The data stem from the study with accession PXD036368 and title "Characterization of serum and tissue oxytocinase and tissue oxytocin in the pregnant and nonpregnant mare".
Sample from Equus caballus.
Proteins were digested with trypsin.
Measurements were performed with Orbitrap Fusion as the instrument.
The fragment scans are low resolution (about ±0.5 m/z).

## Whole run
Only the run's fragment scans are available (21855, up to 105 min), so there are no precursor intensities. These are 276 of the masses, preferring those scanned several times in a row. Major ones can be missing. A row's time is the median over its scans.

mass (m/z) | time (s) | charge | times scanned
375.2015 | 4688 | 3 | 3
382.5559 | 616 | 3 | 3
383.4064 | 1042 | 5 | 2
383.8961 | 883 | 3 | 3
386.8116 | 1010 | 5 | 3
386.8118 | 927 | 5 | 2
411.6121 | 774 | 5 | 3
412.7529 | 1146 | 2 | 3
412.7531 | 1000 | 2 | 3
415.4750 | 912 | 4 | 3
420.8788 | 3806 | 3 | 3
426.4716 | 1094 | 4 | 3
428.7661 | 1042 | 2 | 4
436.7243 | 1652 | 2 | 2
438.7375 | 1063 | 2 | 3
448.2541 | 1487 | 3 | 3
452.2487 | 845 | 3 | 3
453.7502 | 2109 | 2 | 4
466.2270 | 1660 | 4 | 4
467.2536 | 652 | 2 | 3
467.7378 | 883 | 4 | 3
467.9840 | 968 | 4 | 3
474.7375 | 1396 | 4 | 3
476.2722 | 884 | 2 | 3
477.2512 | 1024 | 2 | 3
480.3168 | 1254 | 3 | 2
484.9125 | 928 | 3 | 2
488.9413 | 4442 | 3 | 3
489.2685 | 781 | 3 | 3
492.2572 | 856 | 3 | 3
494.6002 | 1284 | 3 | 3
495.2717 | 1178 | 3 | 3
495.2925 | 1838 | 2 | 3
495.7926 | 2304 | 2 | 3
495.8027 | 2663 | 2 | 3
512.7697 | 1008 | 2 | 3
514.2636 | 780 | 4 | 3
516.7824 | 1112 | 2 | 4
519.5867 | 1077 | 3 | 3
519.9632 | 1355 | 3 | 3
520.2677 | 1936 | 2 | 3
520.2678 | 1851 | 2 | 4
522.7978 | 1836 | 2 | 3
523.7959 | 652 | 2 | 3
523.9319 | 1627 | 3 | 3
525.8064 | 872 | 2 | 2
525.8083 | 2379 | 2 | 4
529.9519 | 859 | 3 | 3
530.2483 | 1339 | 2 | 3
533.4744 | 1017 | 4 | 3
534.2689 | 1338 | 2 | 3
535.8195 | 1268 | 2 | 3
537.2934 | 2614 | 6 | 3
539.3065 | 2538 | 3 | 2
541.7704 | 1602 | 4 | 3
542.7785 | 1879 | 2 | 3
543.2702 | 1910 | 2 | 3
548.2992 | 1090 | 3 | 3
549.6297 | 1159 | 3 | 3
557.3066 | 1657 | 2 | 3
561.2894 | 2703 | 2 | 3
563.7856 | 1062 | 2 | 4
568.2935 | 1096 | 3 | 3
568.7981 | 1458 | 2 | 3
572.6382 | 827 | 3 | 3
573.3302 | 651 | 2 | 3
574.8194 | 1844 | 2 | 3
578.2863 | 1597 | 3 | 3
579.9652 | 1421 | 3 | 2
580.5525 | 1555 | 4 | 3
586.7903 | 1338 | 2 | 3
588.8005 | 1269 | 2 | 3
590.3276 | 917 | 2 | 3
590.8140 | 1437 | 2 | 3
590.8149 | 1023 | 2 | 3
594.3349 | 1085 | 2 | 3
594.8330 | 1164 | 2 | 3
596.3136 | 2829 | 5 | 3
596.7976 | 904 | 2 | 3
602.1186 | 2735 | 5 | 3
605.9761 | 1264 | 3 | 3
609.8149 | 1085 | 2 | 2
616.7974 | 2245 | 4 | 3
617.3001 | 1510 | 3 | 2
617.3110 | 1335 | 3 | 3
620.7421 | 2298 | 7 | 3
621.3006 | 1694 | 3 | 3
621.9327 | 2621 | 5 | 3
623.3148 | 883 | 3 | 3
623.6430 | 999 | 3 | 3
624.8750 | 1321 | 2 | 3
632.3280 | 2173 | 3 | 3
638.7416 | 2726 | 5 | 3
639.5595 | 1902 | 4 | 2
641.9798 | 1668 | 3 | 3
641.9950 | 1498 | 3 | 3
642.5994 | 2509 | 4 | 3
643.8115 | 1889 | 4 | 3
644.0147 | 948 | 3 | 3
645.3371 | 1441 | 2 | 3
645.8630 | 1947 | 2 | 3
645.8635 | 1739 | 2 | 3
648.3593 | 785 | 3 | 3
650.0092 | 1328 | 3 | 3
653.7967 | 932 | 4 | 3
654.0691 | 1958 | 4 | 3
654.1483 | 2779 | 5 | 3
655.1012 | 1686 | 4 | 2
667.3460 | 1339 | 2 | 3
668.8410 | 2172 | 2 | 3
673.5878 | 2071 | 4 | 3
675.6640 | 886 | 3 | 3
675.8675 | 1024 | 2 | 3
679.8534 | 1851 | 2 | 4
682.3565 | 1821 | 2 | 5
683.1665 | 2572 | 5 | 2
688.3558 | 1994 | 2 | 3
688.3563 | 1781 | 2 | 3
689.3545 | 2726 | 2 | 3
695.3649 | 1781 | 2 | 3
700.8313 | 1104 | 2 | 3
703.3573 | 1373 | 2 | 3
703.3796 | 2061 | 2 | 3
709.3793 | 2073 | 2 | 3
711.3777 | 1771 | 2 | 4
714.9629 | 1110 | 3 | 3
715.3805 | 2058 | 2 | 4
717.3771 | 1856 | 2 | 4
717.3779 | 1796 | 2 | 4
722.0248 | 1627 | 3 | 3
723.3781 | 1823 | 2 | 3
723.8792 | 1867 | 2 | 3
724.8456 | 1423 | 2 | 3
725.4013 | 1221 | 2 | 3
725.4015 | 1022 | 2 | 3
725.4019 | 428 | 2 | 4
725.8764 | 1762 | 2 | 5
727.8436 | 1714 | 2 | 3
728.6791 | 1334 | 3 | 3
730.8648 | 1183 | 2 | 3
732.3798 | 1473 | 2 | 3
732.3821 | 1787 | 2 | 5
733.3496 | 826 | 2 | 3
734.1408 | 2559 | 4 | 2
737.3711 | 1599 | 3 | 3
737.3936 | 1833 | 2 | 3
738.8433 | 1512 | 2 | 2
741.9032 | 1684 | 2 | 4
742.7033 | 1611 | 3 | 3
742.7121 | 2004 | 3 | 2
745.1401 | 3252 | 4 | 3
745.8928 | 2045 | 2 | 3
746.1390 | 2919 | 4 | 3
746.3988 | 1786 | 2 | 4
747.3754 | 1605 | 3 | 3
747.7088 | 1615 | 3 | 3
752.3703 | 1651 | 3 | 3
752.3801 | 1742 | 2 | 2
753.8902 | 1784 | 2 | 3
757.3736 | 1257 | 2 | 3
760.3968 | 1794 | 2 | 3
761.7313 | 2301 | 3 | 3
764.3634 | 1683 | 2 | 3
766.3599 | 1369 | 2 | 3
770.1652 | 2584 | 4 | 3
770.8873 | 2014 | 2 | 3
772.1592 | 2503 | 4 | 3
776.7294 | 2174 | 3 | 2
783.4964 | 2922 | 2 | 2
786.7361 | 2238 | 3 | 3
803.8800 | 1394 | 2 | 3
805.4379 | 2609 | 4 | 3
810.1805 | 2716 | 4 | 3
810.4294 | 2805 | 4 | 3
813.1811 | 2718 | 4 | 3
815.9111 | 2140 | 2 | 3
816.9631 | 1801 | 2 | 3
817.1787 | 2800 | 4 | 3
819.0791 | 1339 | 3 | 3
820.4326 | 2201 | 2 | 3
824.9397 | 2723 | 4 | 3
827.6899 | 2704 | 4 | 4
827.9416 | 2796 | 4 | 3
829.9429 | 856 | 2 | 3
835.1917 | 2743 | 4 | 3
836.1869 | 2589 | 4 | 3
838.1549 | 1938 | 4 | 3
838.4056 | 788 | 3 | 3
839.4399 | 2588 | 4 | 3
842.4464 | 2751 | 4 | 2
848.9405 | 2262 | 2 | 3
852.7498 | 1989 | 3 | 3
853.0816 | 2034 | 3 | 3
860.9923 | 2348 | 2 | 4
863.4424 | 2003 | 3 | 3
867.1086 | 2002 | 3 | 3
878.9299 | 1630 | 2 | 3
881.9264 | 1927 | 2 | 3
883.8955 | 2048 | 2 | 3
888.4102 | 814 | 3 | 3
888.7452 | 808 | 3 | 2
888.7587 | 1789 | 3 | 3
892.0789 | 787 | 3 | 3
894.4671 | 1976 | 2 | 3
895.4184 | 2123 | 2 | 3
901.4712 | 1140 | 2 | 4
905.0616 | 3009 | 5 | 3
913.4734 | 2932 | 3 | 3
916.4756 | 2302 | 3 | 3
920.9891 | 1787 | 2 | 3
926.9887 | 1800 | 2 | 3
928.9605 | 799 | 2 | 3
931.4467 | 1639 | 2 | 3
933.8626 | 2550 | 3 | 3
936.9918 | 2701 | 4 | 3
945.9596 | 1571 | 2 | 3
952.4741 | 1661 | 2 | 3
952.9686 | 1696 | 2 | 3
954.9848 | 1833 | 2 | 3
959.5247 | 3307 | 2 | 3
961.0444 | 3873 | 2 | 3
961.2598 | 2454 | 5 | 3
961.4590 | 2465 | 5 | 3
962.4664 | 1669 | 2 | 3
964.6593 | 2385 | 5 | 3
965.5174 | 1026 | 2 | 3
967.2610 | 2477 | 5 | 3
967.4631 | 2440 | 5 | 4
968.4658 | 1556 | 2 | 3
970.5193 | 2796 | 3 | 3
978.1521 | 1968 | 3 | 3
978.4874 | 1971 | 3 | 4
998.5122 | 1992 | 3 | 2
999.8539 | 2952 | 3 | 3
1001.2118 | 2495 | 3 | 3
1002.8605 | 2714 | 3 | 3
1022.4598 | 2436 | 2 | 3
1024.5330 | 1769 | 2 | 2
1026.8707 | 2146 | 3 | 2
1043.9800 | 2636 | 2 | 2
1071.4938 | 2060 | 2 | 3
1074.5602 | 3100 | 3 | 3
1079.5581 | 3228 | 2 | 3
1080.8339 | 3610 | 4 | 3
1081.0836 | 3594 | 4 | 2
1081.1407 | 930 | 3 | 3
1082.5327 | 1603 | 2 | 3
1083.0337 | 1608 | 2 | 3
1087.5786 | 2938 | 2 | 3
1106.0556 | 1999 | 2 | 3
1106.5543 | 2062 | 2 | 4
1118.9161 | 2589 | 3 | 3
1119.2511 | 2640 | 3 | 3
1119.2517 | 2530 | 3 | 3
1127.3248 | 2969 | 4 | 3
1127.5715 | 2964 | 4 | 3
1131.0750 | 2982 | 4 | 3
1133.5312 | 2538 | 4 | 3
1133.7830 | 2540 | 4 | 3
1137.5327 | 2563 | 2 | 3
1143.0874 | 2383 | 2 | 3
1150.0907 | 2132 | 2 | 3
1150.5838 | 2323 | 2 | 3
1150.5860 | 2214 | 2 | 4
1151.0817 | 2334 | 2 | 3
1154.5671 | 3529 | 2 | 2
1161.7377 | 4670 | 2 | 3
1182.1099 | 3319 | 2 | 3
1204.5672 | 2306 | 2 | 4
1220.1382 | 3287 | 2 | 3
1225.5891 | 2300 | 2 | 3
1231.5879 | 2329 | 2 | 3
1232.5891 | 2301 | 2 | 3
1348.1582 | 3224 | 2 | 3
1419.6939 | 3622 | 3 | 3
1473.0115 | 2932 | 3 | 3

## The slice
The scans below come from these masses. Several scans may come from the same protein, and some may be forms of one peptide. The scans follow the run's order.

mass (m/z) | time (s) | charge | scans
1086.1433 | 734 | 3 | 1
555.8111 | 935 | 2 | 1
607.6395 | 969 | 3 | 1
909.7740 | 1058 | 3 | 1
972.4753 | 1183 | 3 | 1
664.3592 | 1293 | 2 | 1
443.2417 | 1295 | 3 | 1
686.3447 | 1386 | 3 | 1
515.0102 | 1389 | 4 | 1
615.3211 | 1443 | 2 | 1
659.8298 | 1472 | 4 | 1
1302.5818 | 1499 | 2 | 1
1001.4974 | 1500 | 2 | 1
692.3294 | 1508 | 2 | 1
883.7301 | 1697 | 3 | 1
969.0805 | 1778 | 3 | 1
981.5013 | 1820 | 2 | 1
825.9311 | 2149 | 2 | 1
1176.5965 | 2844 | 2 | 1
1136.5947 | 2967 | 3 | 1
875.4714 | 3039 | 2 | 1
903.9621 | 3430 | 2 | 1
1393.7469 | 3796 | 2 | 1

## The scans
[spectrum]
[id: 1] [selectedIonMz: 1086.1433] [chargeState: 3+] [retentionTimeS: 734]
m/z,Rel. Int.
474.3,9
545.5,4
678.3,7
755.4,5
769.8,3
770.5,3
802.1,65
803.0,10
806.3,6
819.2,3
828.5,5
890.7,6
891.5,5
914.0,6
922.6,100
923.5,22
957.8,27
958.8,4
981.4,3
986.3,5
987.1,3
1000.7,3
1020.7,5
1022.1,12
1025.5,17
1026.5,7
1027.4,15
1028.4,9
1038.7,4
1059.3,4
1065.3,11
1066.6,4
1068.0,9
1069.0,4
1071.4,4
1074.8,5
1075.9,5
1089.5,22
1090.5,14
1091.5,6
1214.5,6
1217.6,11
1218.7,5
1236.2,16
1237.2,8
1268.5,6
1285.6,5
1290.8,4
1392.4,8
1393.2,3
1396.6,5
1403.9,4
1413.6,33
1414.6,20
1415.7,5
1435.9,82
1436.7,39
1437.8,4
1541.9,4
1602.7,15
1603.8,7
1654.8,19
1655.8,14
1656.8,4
Sequences that fit:
#1 GSNGAP[Oxidation]GNDGAKGDAGAP[Oxidation]GAP[Oxidation]GSQGAP[Oxidation]GLQGM[Oxidation]P[Oxidation]GER 0.35
#2 none of these 0.65
Annotated peaks: y4 474.3, y6 678.3, y16²⁺ 802.1, y7 806.3, y19²⁺ 922.6, y31³⁺ or y20²⁺ 957.8, b24²⁺ 1020.7, y22²⁺ 1022.1, b12-NH3 1025.5, b12-NH3 isotope 1026.5, y10 1089.5, y10 isotope 1090.5, b14 1214.5, y12 1217.6, y12 isotope 1218.7, y27²⁺ 1236.2, b15-NH3 1268.5, b15 1285.6, b32²⁺ 1392.4, b17-NH3 1396.6, b17 1413.6, y31²⁺ 1435.9, b35²⁺ 1541.9, y16 1602.7, y16 isotope 1603.8, b20 1654.8

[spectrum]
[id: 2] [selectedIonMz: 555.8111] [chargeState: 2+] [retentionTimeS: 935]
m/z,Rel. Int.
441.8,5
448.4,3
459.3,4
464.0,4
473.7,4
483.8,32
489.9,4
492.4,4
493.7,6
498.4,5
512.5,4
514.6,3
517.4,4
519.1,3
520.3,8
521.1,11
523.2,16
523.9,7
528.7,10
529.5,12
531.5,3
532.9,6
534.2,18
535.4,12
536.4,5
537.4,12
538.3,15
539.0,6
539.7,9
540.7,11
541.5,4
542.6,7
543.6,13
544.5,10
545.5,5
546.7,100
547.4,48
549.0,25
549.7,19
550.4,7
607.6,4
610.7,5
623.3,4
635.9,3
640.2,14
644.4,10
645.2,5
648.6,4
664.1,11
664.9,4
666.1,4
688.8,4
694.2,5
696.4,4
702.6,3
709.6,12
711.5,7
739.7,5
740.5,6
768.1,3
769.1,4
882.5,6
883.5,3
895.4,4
Sequences that fit: unknown

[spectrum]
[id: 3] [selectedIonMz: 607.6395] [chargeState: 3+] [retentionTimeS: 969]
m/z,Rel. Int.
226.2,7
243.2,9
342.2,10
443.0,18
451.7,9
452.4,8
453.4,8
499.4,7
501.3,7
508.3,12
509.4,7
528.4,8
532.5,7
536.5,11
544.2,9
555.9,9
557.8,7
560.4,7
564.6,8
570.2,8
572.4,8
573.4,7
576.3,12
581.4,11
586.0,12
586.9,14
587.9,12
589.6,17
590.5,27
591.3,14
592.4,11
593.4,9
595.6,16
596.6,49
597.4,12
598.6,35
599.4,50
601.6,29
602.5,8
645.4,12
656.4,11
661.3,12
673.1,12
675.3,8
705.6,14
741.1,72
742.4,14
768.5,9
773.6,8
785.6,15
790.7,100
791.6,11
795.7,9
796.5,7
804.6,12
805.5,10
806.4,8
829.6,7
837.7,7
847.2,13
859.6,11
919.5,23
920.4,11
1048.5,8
Sequences that fit:
#1 RLEEFEDEKEQLQK 0.90
Annotated peaks: y4-NH3 499.4, b4 528.4, y13³⁺ 555.9, y5 645.4, b5 675.3, y6 773.6, b6 804.6, b7 919.5, b7 isotope 920.4, b8 1048.5

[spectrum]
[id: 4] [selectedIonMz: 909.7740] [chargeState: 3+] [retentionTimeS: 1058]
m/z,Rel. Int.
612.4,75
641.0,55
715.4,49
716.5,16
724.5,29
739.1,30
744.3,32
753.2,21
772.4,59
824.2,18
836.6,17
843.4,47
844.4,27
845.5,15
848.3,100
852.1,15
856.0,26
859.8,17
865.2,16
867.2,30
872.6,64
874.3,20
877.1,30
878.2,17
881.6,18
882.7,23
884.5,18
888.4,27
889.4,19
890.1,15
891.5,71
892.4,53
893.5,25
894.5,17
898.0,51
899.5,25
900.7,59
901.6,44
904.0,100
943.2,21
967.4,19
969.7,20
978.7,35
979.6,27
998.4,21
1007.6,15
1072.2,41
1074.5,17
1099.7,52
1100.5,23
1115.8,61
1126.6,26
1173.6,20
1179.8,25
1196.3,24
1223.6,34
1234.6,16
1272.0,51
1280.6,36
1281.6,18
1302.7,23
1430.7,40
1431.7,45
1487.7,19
Sequences that fit:
#1 QGPSGASGERGPP[Oxidation]GPVGPP[Oxidation]GLAGPP[Oxidation]GESGR 0.35
#2 none of these 0.65
Annotated peaks: y13²⁺ 612.4, y14²⁺ 641.0, y7 715.4, y7 isotope 716.5, b16²⁺ 724.5, y16²⁺ 739.1, b9-H2O or b17²⁺ 753.2, y8 772.4, y18²⁺ 824.2, y9 843.4, y9 isotope 844.4, y28³⁺ 848.3, y29³⁺ 867.2, y19²⁺ 872.6, y20²⁺ 900.7, precursor-H2O³⁺ 904.0, b21²⁺ 943.2, b11-NH3 967.4, b22²⁺ 978.7, y23²⁺ 1072.2, y24²⁺ 1115.8, y12 1126.6, y26²⁺ 1179.8, y13 1223.6, b14-NH3 1234.6, y28²⁺ 1272.0, y14 1280.6, y14 isotope 1281.6, b17-NH3 1487.7

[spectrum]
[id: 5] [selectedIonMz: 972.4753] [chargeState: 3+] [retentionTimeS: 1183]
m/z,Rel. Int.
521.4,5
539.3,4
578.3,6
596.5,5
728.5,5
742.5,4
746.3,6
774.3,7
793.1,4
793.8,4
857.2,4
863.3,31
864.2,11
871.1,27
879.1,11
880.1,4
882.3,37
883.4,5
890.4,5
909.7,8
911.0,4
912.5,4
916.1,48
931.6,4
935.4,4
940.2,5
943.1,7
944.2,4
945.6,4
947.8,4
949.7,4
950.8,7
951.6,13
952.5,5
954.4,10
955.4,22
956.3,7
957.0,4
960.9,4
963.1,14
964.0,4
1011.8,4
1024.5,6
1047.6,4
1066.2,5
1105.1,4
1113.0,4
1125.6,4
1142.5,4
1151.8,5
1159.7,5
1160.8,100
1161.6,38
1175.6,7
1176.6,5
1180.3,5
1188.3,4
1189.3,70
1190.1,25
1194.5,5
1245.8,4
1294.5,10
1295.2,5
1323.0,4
Sequences that fit: unknown

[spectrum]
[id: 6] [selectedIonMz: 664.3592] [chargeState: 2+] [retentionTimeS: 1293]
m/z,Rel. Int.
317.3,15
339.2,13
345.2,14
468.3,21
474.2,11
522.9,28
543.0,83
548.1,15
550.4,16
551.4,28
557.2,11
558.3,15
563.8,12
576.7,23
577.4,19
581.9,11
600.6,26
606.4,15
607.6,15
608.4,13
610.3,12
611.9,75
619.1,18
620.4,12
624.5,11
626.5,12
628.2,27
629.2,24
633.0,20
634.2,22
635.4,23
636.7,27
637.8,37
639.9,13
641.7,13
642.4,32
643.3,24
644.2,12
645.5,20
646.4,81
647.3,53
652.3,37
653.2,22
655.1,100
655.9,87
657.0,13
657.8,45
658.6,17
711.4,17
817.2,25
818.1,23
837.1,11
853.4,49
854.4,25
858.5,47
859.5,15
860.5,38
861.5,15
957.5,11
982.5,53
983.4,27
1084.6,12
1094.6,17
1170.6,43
Sequences that fit:
#1 LGISVFSRPHQS 0.99
Annotated peaks: y4 468.3, y9²⁺ 522.9, b11²⁺ 611.9, y5 624.5, precursor-H2O²⁺ 655.1, y6 711.4, y7 858.5, y7 isotope 859.5, b8 860.5, b8 isotope 861.5, y8 or b9 957.5, b10 1094.6

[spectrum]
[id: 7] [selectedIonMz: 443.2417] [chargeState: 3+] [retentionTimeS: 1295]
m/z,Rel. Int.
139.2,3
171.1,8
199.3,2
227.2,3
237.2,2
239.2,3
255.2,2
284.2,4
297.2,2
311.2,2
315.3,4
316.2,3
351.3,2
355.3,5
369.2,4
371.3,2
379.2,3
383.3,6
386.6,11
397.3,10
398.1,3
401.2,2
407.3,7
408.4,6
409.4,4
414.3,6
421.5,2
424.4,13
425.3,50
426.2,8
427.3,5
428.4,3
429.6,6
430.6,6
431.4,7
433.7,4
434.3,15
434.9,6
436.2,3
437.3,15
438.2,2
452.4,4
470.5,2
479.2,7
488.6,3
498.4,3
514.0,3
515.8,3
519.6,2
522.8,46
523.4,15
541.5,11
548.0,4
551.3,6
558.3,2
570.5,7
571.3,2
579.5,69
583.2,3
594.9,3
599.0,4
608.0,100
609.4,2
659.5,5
Sequences that fit:
#1 LGISVFSRPHQS 0.99
Annotated peaks: b2 171.1, b3 284.2, y10³⁺ 386.6, precursor-H2O³⁺ 437.3, y9²⁺ 522.8, y10²⁺ 579.5, y11²⁺ 608.0

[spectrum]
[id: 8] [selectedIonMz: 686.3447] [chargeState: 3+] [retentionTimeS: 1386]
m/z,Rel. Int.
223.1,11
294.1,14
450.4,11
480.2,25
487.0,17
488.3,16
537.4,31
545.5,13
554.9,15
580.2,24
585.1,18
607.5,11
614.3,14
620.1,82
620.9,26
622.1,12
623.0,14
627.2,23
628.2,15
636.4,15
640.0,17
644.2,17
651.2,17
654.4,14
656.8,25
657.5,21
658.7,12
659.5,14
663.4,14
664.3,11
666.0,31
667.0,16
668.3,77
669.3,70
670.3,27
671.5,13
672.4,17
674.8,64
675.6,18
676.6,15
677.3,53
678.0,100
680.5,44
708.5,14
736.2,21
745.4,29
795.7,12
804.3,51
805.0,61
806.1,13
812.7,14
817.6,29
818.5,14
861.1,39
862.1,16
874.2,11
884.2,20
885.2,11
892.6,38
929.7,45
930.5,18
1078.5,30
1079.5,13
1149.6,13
Sequences that fit:
#1 AQHLHQLAADTYKEFER 0.99
Annotated peaks: b5²⁺ 294.1, b8²⁺ or b4 450.4, y7²⁺ 487.0, y4 580.2, y15³⁺ 620.1, precursor-H2O³⁺ 680.5, y5 708.5, y12²⁺ 736.2, y13²⁺ or b14²⁺ 804.3, y14²⁺ 861.1, y15²⁺ 929.7

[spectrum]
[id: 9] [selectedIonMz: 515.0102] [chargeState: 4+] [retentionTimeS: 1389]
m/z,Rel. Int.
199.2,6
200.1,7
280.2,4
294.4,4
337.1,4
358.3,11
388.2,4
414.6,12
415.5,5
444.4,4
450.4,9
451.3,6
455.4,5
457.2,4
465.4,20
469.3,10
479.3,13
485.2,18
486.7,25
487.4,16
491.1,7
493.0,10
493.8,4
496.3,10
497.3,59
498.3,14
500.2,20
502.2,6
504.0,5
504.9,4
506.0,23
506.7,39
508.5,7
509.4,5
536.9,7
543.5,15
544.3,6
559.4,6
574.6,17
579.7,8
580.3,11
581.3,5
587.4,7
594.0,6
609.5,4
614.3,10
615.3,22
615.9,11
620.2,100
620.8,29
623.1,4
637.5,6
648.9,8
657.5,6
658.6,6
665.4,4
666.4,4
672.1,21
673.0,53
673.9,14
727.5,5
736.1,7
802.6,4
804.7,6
The same neutral mass as scan 8, in a different charge state and at about the same time. Recurring here: that scan's y4, y12²⁺ and y15³⁺.
Sequences that fit:
#1 AQHLHQLAADTYKEFER 0.99
Annotated peaks: b2 200.1, b3 337.1, b6²⁺ 358.3, b7²⁺ 414.6, b8²⁺ or b4 450.4, b10²⁺ 543.5, y14³⁺ 574.6, y4 580.3, y4 isotope 581.3, b5 587.4, y10²⁺ 615.3, y15³⁺ 620.2, y11²⁺ 672.1, y12²⁺ 736.1

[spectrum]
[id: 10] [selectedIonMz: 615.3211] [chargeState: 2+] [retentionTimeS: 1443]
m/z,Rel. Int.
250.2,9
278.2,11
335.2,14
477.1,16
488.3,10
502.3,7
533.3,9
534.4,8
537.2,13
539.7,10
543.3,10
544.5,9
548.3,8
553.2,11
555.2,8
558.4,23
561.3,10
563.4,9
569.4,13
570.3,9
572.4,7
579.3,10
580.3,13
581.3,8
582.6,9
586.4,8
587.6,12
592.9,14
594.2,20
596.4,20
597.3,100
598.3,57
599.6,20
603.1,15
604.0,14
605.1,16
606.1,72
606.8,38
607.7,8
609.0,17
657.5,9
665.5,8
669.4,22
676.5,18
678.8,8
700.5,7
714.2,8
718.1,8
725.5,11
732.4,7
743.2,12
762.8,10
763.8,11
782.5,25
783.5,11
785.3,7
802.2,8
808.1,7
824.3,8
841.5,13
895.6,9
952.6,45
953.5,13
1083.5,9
Sequences that fit:
#1 NYGLLSC[Carbamidomethyl]FKK 0.99
Annotated peaks: a2 250.2, b2 278.2, b3 335.2, y8²⁺ 477.1, b5-H2O 543.3, y9²⁺ 558.4, b5 561.3, y4 582.6, precursor-H2O²⁺ 606.1, y5 669.4, y6 782.5, y6 isotope 783.5, y7 895.6, y8 952.6, y8 isotope 953.5, b9 1083.5

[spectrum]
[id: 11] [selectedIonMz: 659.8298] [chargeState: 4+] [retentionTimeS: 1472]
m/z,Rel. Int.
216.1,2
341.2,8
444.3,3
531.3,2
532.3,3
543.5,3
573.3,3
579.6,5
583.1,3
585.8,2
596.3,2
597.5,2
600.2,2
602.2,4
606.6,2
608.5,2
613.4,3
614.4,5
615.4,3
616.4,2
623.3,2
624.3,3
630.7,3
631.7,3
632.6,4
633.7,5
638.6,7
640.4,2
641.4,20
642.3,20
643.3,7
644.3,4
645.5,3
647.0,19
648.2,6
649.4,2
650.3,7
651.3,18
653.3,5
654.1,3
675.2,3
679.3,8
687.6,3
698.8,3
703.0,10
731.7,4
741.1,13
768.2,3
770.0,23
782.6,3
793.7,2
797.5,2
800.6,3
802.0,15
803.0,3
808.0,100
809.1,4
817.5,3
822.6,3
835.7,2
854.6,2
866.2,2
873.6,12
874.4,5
Sequences that fit:
#1 SQNSNAPDC[Carbamidomethyl]VHRPPEGYLAVAVVR 0.99
Annotated peaks: b2 216.1, y4 444.3, b5 531.3, y5 543.5, b6 602.2, y6 614.4, y17³⁺ 647.0, y19³⁺ 703.0, y20³⁺ 741.1, y21³⁺ 770.0, y22-H2O³⁺ 802.0, y22³⁺ 808.0, y8-NH3 or b16²⁺ 873.6

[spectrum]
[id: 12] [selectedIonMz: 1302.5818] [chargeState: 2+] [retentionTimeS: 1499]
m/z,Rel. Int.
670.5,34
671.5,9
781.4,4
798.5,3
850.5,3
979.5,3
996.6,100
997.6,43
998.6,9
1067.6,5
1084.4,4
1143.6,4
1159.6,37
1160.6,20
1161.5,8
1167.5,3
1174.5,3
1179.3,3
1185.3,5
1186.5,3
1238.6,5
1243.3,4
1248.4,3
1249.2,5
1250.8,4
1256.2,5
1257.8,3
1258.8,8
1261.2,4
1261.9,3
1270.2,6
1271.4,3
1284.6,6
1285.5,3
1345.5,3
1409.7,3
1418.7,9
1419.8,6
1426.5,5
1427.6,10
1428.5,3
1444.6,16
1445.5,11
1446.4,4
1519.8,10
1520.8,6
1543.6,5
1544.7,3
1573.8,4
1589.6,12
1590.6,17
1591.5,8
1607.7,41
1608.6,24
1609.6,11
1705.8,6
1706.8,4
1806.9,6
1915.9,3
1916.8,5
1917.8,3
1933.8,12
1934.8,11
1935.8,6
Sequences that fit:
#1 VFC[Carbamidomethyl]NM[Oxidation]ETGETC[Carbamidomethyl]VYPTQPQVAQK via the M+1 peak 0.99
Annotated peaks: y6 670.5, y6 isotope 671.5, y7-NH3 781.4, y7 798.5, y9-NH3 979.5, y9 996.6, y9 isotope 997.6, b9 1084.4, y10 1159.6, y10 isotope 1160.6, b10-H2O 1167.5, b10 1185.3, b10 isotope 1186.5, y11 1258.8, b11 1345.5, y12 1418.7, y12 isotope 1419.8, b12-H2O 1426.5, b12-NH3 1427.6, b12-NH3 isotope 1428.5, b12 1444.6, b12 isotope 1445.5, y13 1519.8, y13 isotope 1520.8, b13-H2O 1589.6, b13-NH3 1590.6, b13-NH3 isotope 1591.5, b13 1607.7, b13 isotope 1608.6, y15 1705.8, y15 isotope 1706.8, y16 1806.9, b16-H2O 1915.9, b16-NH3 1916.8, b16 1933.8, b16 isotope 1934.8

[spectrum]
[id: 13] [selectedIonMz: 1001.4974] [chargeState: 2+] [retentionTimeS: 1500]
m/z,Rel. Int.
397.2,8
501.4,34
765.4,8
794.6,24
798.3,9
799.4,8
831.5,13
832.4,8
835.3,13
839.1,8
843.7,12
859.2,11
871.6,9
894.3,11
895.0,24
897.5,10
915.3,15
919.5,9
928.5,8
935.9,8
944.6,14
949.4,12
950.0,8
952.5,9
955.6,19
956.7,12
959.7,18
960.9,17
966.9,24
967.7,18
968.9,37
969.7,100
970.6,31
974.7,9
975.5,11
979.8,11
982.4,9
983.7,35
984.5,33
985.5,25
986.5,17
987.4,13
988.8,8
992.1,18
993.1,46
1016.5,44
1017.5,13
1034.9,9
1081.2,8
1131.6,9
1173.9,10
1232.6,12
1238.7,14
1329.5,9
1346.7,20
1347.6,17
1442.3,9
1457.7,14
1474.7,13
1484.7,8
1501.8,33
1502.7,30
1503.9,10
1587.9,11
Sequences that fit:
#1 DVTVLQNTDGKNSEPWAK 0.99
Annotated peaks: b4-H2O 397.2, y4 501.4, y14²⁺ 794.6, y7 831.5, y7 isotope 832.4, b8 871.6, b17²⁺ 928.5, y9 1016.5, y9 isotope 1017.5, y10 1131.6, y11 1232.6, y12 1346.7, y12 isotope 1347.6, y13-NH3 1457.7, y13 1474.7, b14-NH3 1484.7, b14 1501.8, b14 isotope 1502.7, y14 1587.9

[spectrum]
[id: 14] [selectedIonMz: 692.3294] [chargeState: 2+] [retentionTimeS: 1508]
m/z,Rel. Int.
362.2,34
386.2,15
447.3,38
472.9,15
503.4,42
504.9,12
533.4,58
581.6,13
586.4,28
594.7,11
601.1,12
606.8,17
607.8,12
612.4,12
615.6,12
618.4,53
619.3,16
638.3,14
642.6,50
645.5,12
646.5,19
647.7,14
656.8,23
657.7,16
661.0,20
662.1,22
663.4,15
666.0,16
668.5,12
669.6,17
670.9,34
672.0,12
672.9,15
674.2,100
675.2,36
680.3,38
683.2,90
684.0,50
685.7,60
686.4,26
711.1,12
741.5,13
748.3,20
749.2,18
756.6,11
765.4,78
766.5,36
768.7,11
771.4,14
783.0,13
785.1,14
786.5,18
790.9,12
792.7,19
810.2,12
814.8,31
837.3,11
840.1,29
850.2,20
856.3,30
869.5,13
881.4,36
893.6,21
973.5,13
Sequences that fit:
#1 [Gln->pyro-Glu]-QTYDKFDTNLR 0.99
Annotated peaks: y7²⁺ 447.3, y4 503.4, y8²⁺ 504.9, y9²⁺ 586.4, y5 618.4, precursor-H2O²⁺ 683.2, y6 765.4, b7 881.4, y7 893.6

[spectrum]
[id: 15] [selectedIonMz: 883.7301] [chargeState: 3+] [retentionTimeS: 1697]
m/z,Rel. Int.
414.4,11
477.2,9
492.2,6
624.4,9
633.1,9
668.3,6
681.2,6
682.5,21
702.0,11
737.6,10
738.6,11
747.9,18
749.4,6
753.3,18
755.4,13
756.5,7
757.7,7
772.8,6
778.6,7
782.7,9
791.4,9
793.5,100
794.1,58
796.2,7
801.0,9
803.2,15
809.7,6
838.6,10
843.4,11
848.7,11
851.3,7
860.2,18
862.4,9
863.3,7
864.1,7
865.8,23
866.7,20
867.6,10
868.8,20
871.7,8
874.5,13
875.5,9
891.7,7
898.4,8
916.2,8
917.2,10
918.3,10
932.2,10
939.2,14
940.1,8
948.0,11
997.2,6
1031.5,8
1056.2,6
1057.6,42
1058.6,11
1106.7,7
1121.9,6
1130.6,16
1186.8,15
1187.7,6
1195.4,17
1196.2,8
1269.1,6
Sequences that fit:
#1 LFEGENEHLSSM[Oxidation]NNYLSETYQK 0.90
Annotated peaks: y5 668.3, y6 755.4, y6 isotope 756.5, b14-H2O²⁺ 801.0, y14-H2O²⁺ 838.6, b15²⁺ 891.7, y15²⁺ 916.2, b16²⁺ 948.0, y8 1031.5, b18²⁺ 1056.2, b19²⁺ 1106.7, y19²⁺ 1130.6, y20²⁺ 1195.4

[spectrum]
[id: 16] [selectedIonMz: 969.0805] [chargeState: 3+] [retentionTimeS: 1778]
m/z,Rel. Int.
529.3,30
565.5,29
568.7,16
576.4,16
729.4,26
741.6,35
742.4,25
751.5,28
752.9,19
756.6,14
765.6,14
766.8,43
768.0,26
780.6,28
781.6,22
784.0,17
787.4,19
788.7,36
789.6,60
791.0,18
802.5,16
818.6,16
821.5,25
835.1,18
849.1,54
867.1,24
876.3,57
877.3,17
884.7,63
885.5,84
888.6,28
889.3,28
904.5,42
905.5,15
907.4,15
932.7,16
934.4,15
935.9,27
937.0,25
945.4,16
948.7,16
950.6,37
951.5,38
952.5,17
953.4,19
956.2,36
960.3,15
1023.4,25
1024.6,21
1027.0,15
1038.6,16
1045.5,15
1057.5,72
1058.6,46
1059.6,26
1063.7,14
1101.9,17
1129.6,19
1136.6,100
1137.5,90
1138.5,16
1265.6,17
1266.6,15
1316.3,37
Sequences that fit:
#1 LC[Carbamidomethyl]AGTEADKC[Carbamidomethyl]AC[Carbamidomethyl]SSQEPYFGYSGAFK via the M+1 peak 0.85
#2 none of these 0.15
Annotated peaks: y7 729.4, b14²⁺ 756.6, y8 876.3, y8 isotope 877.3, b16²⁺ 884.7, y19²⁺ 1101.9, y10 1136.6, y10 isotope 1137.5, y11 1265.6, y11 isotope 1266.6, y24²⁺ 1316.3

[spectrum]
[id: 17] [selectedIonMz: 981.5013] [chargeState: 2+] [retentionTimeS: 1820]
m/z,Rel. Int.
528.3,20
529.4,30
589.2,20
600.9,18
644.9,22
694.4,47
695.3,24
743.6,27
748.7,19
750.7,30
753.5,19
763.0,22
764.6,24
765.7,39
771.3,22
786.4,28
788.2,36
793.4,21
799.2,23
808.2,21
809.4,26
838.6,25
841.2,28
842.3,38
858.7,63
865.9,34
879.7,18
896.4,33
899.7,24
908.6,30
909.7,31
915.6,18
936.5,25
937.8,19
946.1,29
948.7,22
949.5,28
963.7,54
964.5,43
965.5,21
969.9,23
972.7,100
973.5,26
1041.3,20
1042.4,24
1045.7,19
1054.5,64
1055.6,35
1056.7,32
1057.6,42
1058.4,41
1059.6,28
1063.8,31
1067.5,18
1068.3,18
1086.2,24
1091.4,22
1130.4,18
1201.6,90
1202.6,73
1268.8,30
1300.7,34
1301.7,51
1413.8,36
Sequences that fit:
#1 VFTNSLVFGTSDRVYEK 0.99
Annotated peaks: y5 694.4, y5 isotope 695.3, y14²⁺ 808.2, y6 809.4, y15²⁺ 858.7, y7 896.4, b8 or b16²⁺ 908.6, precursor-H2O²⁺ 972.7, y9 1054.5, y9 isotope 1055.6, y10 1201.6, y10 isotope 1202.6, b12 1268.8, y11 1300.7, y12 1413.8

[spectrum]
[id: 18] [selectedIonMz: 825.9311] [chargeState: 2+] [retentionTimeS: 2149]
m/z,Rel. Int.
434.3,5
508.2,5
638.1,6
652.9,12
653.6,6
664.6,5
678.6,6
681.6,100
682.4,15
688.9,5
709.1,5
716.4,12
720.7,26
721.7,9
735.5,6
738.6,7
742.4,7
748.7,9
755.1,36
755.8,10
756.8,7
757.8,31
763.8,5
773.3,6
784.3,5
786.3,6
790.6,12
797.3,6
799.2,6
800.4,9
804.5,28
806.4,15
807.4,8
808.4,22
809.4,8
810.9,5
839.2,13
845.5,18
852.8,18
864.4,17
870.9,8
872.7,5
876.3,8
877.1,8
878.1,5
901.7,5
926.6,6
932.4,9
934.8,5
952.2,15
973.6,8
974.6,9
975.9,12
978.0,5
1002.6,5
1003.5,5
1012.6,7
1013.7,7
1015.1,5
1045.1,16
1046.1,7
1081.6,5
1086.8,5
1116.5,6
Sequences that fit:
#1 AAFPQYQPVIM[Oxidation]LEK 0.99
Annotated peaks: b6 678.6, y11²⁺ 681.6, y6 748.7, y12²⁺ 755.1, y13²⁺ 790.6, b7 806.4, b7 isotope 807.4, y7 845.5, y8 973.6, a9 974.6, b9 1002.6

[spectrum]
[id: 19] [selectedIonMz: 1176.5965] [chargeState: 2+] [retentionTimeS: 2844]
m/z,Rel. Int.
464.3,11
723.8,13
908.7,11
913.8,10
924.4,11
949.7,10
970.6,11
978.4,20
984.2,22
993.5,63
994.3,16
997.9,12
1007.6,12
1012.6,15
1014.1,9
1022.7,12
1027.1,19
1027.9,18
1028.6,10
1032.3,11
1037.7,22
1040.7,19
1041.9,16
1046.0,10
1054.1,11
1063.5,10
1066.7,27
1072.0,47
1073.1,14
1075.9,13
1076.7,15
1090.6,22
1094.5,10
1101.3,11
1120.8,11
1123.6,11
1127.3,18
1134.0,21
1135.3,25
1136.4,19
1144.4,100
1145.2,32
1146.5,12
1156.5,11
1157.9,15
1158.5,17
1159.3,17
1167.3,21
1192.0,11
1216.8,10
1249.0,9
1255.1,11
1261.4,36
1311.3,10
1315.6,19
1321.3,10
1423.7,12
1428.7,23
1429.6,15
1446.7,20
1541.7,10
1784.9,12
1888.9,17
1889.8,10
Sequences that fit:
#1 VQLNIQDLLQM[Oxidation]QYEGVAVM[Oxidation]K 0.90
Annotated peaks: y4 464.3, b8 924.4, y16²⁺ 949.7, b9 1037.7, y19²⁺ 1127.3, y11 1315.6, b12-NH3 1423.7, y12 1428.7, y12 isotope 1429.6, y13 1541.7, y15 1784.9, b16 1888.9, b16 isotope 1889.8

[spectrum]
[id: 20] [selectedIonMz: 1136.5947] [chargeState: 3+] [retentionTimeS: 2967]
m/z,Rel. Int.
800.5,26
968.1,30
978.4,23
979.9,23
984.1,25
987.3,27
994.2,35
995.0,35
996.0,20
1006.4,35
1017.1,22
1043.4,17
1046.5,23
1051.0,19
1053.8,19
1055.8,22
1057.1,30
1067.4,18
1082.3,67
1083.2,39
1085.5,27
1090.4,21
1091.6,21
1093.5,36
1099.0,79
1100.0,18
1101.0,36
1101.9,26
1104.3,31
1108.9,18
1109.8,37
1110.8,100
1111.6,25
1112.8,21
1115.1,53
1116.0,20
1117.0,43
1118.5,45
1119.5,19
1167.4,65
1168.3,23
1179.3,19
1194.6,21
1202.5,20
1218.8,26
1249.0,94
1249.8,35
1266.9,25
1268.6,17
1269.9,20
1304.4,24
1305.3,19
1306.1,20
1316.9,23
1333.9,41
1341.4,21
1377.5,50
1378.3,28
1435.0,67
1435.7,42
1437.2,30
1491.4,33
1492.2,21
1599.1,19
Sequences that fit:
#1 IPSQIDSGLYLGANYLTATQNLRETAAEVAAR via the M+1 peak 0.90
Annotated peaks: y19²⁺ or a10 1046.5, y20²⁺ 1082.3, y31³⁺ 1099.0, y21²⁺ 1110.8, y22²⁺ 1167.4, y23²⁺ 1249.0, y25²⁺ 1333.9, y26²⁺ 1377.5, y27²⁺ 1435.0, y28²⁺ 1491.4, y30²⁺ 1599.1

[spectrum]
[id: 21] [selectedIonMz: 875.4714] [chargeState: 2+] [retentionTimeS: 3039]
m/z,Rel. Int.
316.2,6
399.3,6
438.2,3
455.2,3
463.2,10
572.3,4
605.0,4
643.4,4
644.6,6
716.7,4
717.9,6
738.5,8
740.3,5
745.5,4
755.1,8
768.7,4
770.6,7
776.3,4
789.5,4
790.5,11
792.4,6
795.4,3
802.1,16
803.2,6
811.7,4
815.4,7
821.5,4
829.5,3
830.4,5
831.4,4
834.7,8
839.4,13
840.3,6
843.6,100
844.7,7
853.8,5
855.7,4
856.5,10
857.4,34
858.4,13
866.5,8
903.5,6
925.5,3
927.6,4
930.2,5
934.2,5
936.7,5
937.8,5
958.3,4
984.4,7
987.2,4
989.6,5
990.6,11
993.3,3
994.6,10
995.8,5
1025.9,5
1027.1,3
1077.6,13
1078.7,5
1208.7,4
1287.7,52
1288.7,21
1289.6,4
Sequences that fit:
#1 FPAM[Oxidation]PLSSLFANAVLR 0.95
Annotated peaks: b3 316.2, b4 463.2, y5 572.3, y6 643.4, y13²⁺ 717.9, y7 790.5, y15²⁺ 802.1, precursor-H2O²⁺ 866.5, y8 903.5, y9 990.6, y10 1077.6, y10 isotope 1078.7, y12 1287.7, y12 isotope 1288.7

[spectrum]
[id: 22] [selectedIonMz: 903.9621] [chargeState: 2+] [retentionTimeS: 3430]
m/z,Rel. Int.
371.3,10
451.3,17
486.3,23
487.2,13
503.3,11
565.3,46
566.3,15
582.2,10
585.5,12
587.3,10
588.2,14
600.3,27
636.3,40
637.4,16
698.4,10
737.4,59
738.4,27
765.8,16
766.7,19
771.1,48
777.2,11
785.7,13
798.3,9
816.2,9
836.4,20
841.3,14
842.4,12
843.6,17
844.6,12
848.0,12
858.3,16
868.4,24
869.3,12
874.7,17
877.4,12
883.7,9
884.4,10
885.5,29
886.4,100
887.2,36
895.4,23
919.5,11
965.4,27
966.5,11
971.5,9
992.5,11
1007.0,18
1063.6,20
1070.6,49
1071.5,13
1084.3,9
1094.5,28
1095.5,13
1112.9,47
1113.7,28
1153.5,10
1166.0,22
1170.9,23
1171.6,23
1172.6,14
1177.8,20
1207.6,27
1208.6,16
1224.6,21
Sequences that fit:
#1 EIEDIIEEVTANYIR 0.99
Annotated peaks: y3 451.3, b4 487.2, y4 565.3, y4 isotope 566.3, b5-H2O 582.2, b5 600.3, y5 636.3, y5 isotope 637.4, y6 737.4, y6 isotope 738.4, y7 836.4, y8 965.4, y8 isotope 966.5, b8 971.5, b9 1070.6, b9 isotope 1071.5, y9 1094.5, y9 isotope 1095.5, b10-H2O 1153.5, b10 1171.6, b10 isotope 1172.6, y10 1207.6, y10 isotope 1208.6, b11-H2O 1224.6

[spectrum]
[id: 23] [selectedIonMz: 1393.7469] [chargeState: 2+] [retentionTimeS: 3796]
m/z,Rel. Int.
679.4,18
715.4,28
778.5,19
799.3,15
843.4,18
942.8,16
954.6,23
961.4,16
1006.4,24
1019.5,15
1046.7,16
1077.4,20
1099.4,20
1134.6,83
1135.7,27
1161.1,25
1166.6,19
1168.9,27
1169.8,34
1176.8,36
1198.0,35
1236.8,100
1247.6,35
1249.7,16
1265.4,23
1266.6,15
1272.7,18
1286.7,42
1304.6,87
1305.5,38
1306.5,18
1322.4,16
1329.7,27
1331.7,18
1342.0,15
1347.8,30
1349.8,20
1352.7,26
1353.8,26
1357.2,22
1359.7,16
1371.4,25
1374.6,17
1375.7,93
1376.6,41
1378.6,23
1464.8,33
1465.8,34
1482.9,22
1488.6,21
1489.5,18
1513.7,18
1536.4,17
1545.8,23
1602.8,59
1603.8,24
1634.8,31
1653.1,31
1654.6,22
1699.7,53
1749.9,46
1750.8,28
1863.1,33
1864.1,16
Sequences that fit:
#1 AGSVPSLAAGLLFGGLAGLGAYQLSQDPR 0.99
Annotated peaks: y6 715.4, y7 843.4, y8 1006.4, b12-H2O 1019.5, y9 1077.4, y10 1134.6, y10 isotope 1135.7, b13-H2O 1166.6, y25²⁺ 1236.8, y11 1247.6, y12 1304.6, y12 isotope 1305.5, y27²⁺ 1329.7, y13 1375.7, y13 isotope 1376.6, b17-H2O 1464.8, b17 1482.9, y14 1488.6, y14 isotope 1489.5, y15 1545.8, y16 1602.8, y16 isotope 1603.8, b19 1653.1, y17 1749.9, y17 isotope 1750.8, y18 1863.1, y18 isotope 1864.1

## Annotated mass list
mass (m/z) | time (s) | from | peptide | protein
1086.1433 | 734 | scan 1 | GSNGAP[Oxidation]GNDGAKGDAGAP[Oxidation]GAP[Oxidation]GSQGAP[Oxidation]GLQGM[Oxidation]P[Oxidation]GER (only a guess) | COL1A1, if the peptide is right
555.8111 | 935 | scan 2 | not assigned | -
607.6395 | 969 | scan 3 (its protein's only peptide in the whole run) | RLEEFEDEKEQLQK | GOLGA3 (rests on one peptide)
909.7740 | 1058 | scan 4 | QGPSGASGERGPP[Oxidation]GPVGPP[Oxidation]GLAGPP[Oxidation]GESGR (only a guess) | COL1A1, if the peptide is right
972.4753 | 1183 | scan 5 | not assigned | -
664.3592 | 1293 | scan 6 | LGISVFSRPHQS | Transmembrane protein 14C (A0A9L0SDW9)
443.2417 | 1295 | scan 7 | LGISVFSRPHQS | Transmembrane protein 14C (A0A9L0SDW9)
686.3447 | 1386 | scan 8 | AQHLHQLAADTYKEFER | GH1
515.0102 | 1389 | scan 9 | AQHLHQLAADTYKEFER | GH1
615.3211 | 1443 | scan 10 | NYGLLSC[Carbamidomethyl]FKK | GH1
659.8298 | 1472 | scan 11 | SQNSNAPDC[Carbamidomethyl]VHRPPEGYLAVAVVR | LTF
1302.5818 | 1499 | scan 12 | VFC[Carbamidomethyl]NM[Oxidation]ETGETC[Carbamidomethyl]VYPTQPQVAQK via the M+1 peak | COL1A1
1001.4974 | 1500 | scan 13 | DVTVLQNTDGKNSEPWAK | LTF
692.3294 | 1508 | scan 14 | [Gln->pyro-Glu]-QTYDKFDTNLR | GH1
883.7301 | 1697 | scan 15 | LFEGENEHLSSM[Oxidation]NNYLSETYQK | IQGAP2
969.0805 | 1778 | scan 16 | LC[Carbamidomethyl]AGTEADKC[Carbamidomethyl]AC[Carbamidomethyl]SSQEPYFGYSGAFK via the M+1 peak | LTF
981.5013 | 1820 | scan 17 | VFTNSLVFGTSDRVYEK | GH1
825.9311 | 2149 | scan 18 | AAFPQYQPVIM[Oxidation]LEK | CEMIP2
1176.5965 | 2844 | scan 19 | VQLNIQDLLQM[Oxidation]QYEGVAVM[Oxidation]K | IQGAP2
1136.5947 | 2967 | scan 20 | IPSQIDSGLYLGANYLTATQNLRETAAEVAAR via the M+1 peak | LTF
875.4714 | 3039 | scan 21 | FPAM[Oxidation]PLSSLFANAVLR | GH1
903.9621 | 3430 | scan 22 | EIEDIIEEVTANYIR | IQGAP2
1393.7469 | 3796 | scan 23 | AGSVPSLAAGLLFGGLAGLGAYQLSQDPR | Transmembrane protein 14C (A0A9L0SDW9)

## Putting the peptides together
- Scans 6, 7 and 23: 2 peptides of Transmembrane protein 14C (LOC100630350, A0A9L0SDW9). These scans cover residues 89-117 and 160-171 of its 171 residues.
- Scans 8, 9, 10, 14, 17 and 21: 5 peptides of Somatotropin (GH1, P01245). These scans cover residues 27-59, 121-137, 165-175 and 183-192 of its 216 residues.
- Scans 11, 13, 16 and 20: 4 peptides of Lactotransferrin (LTF, O77811). These scans cover residues 178-203, 316-347, 423-446 and 551-568 of its 695 residues.
- Scans 15, 19 and 22: 3 peptides of IQ motif containing GTPase activating protein 2 (IQGAP2, F6V6L8). These scans cover residues 638-652, 1152-1173 and 1532-1551 of its 1574 residues.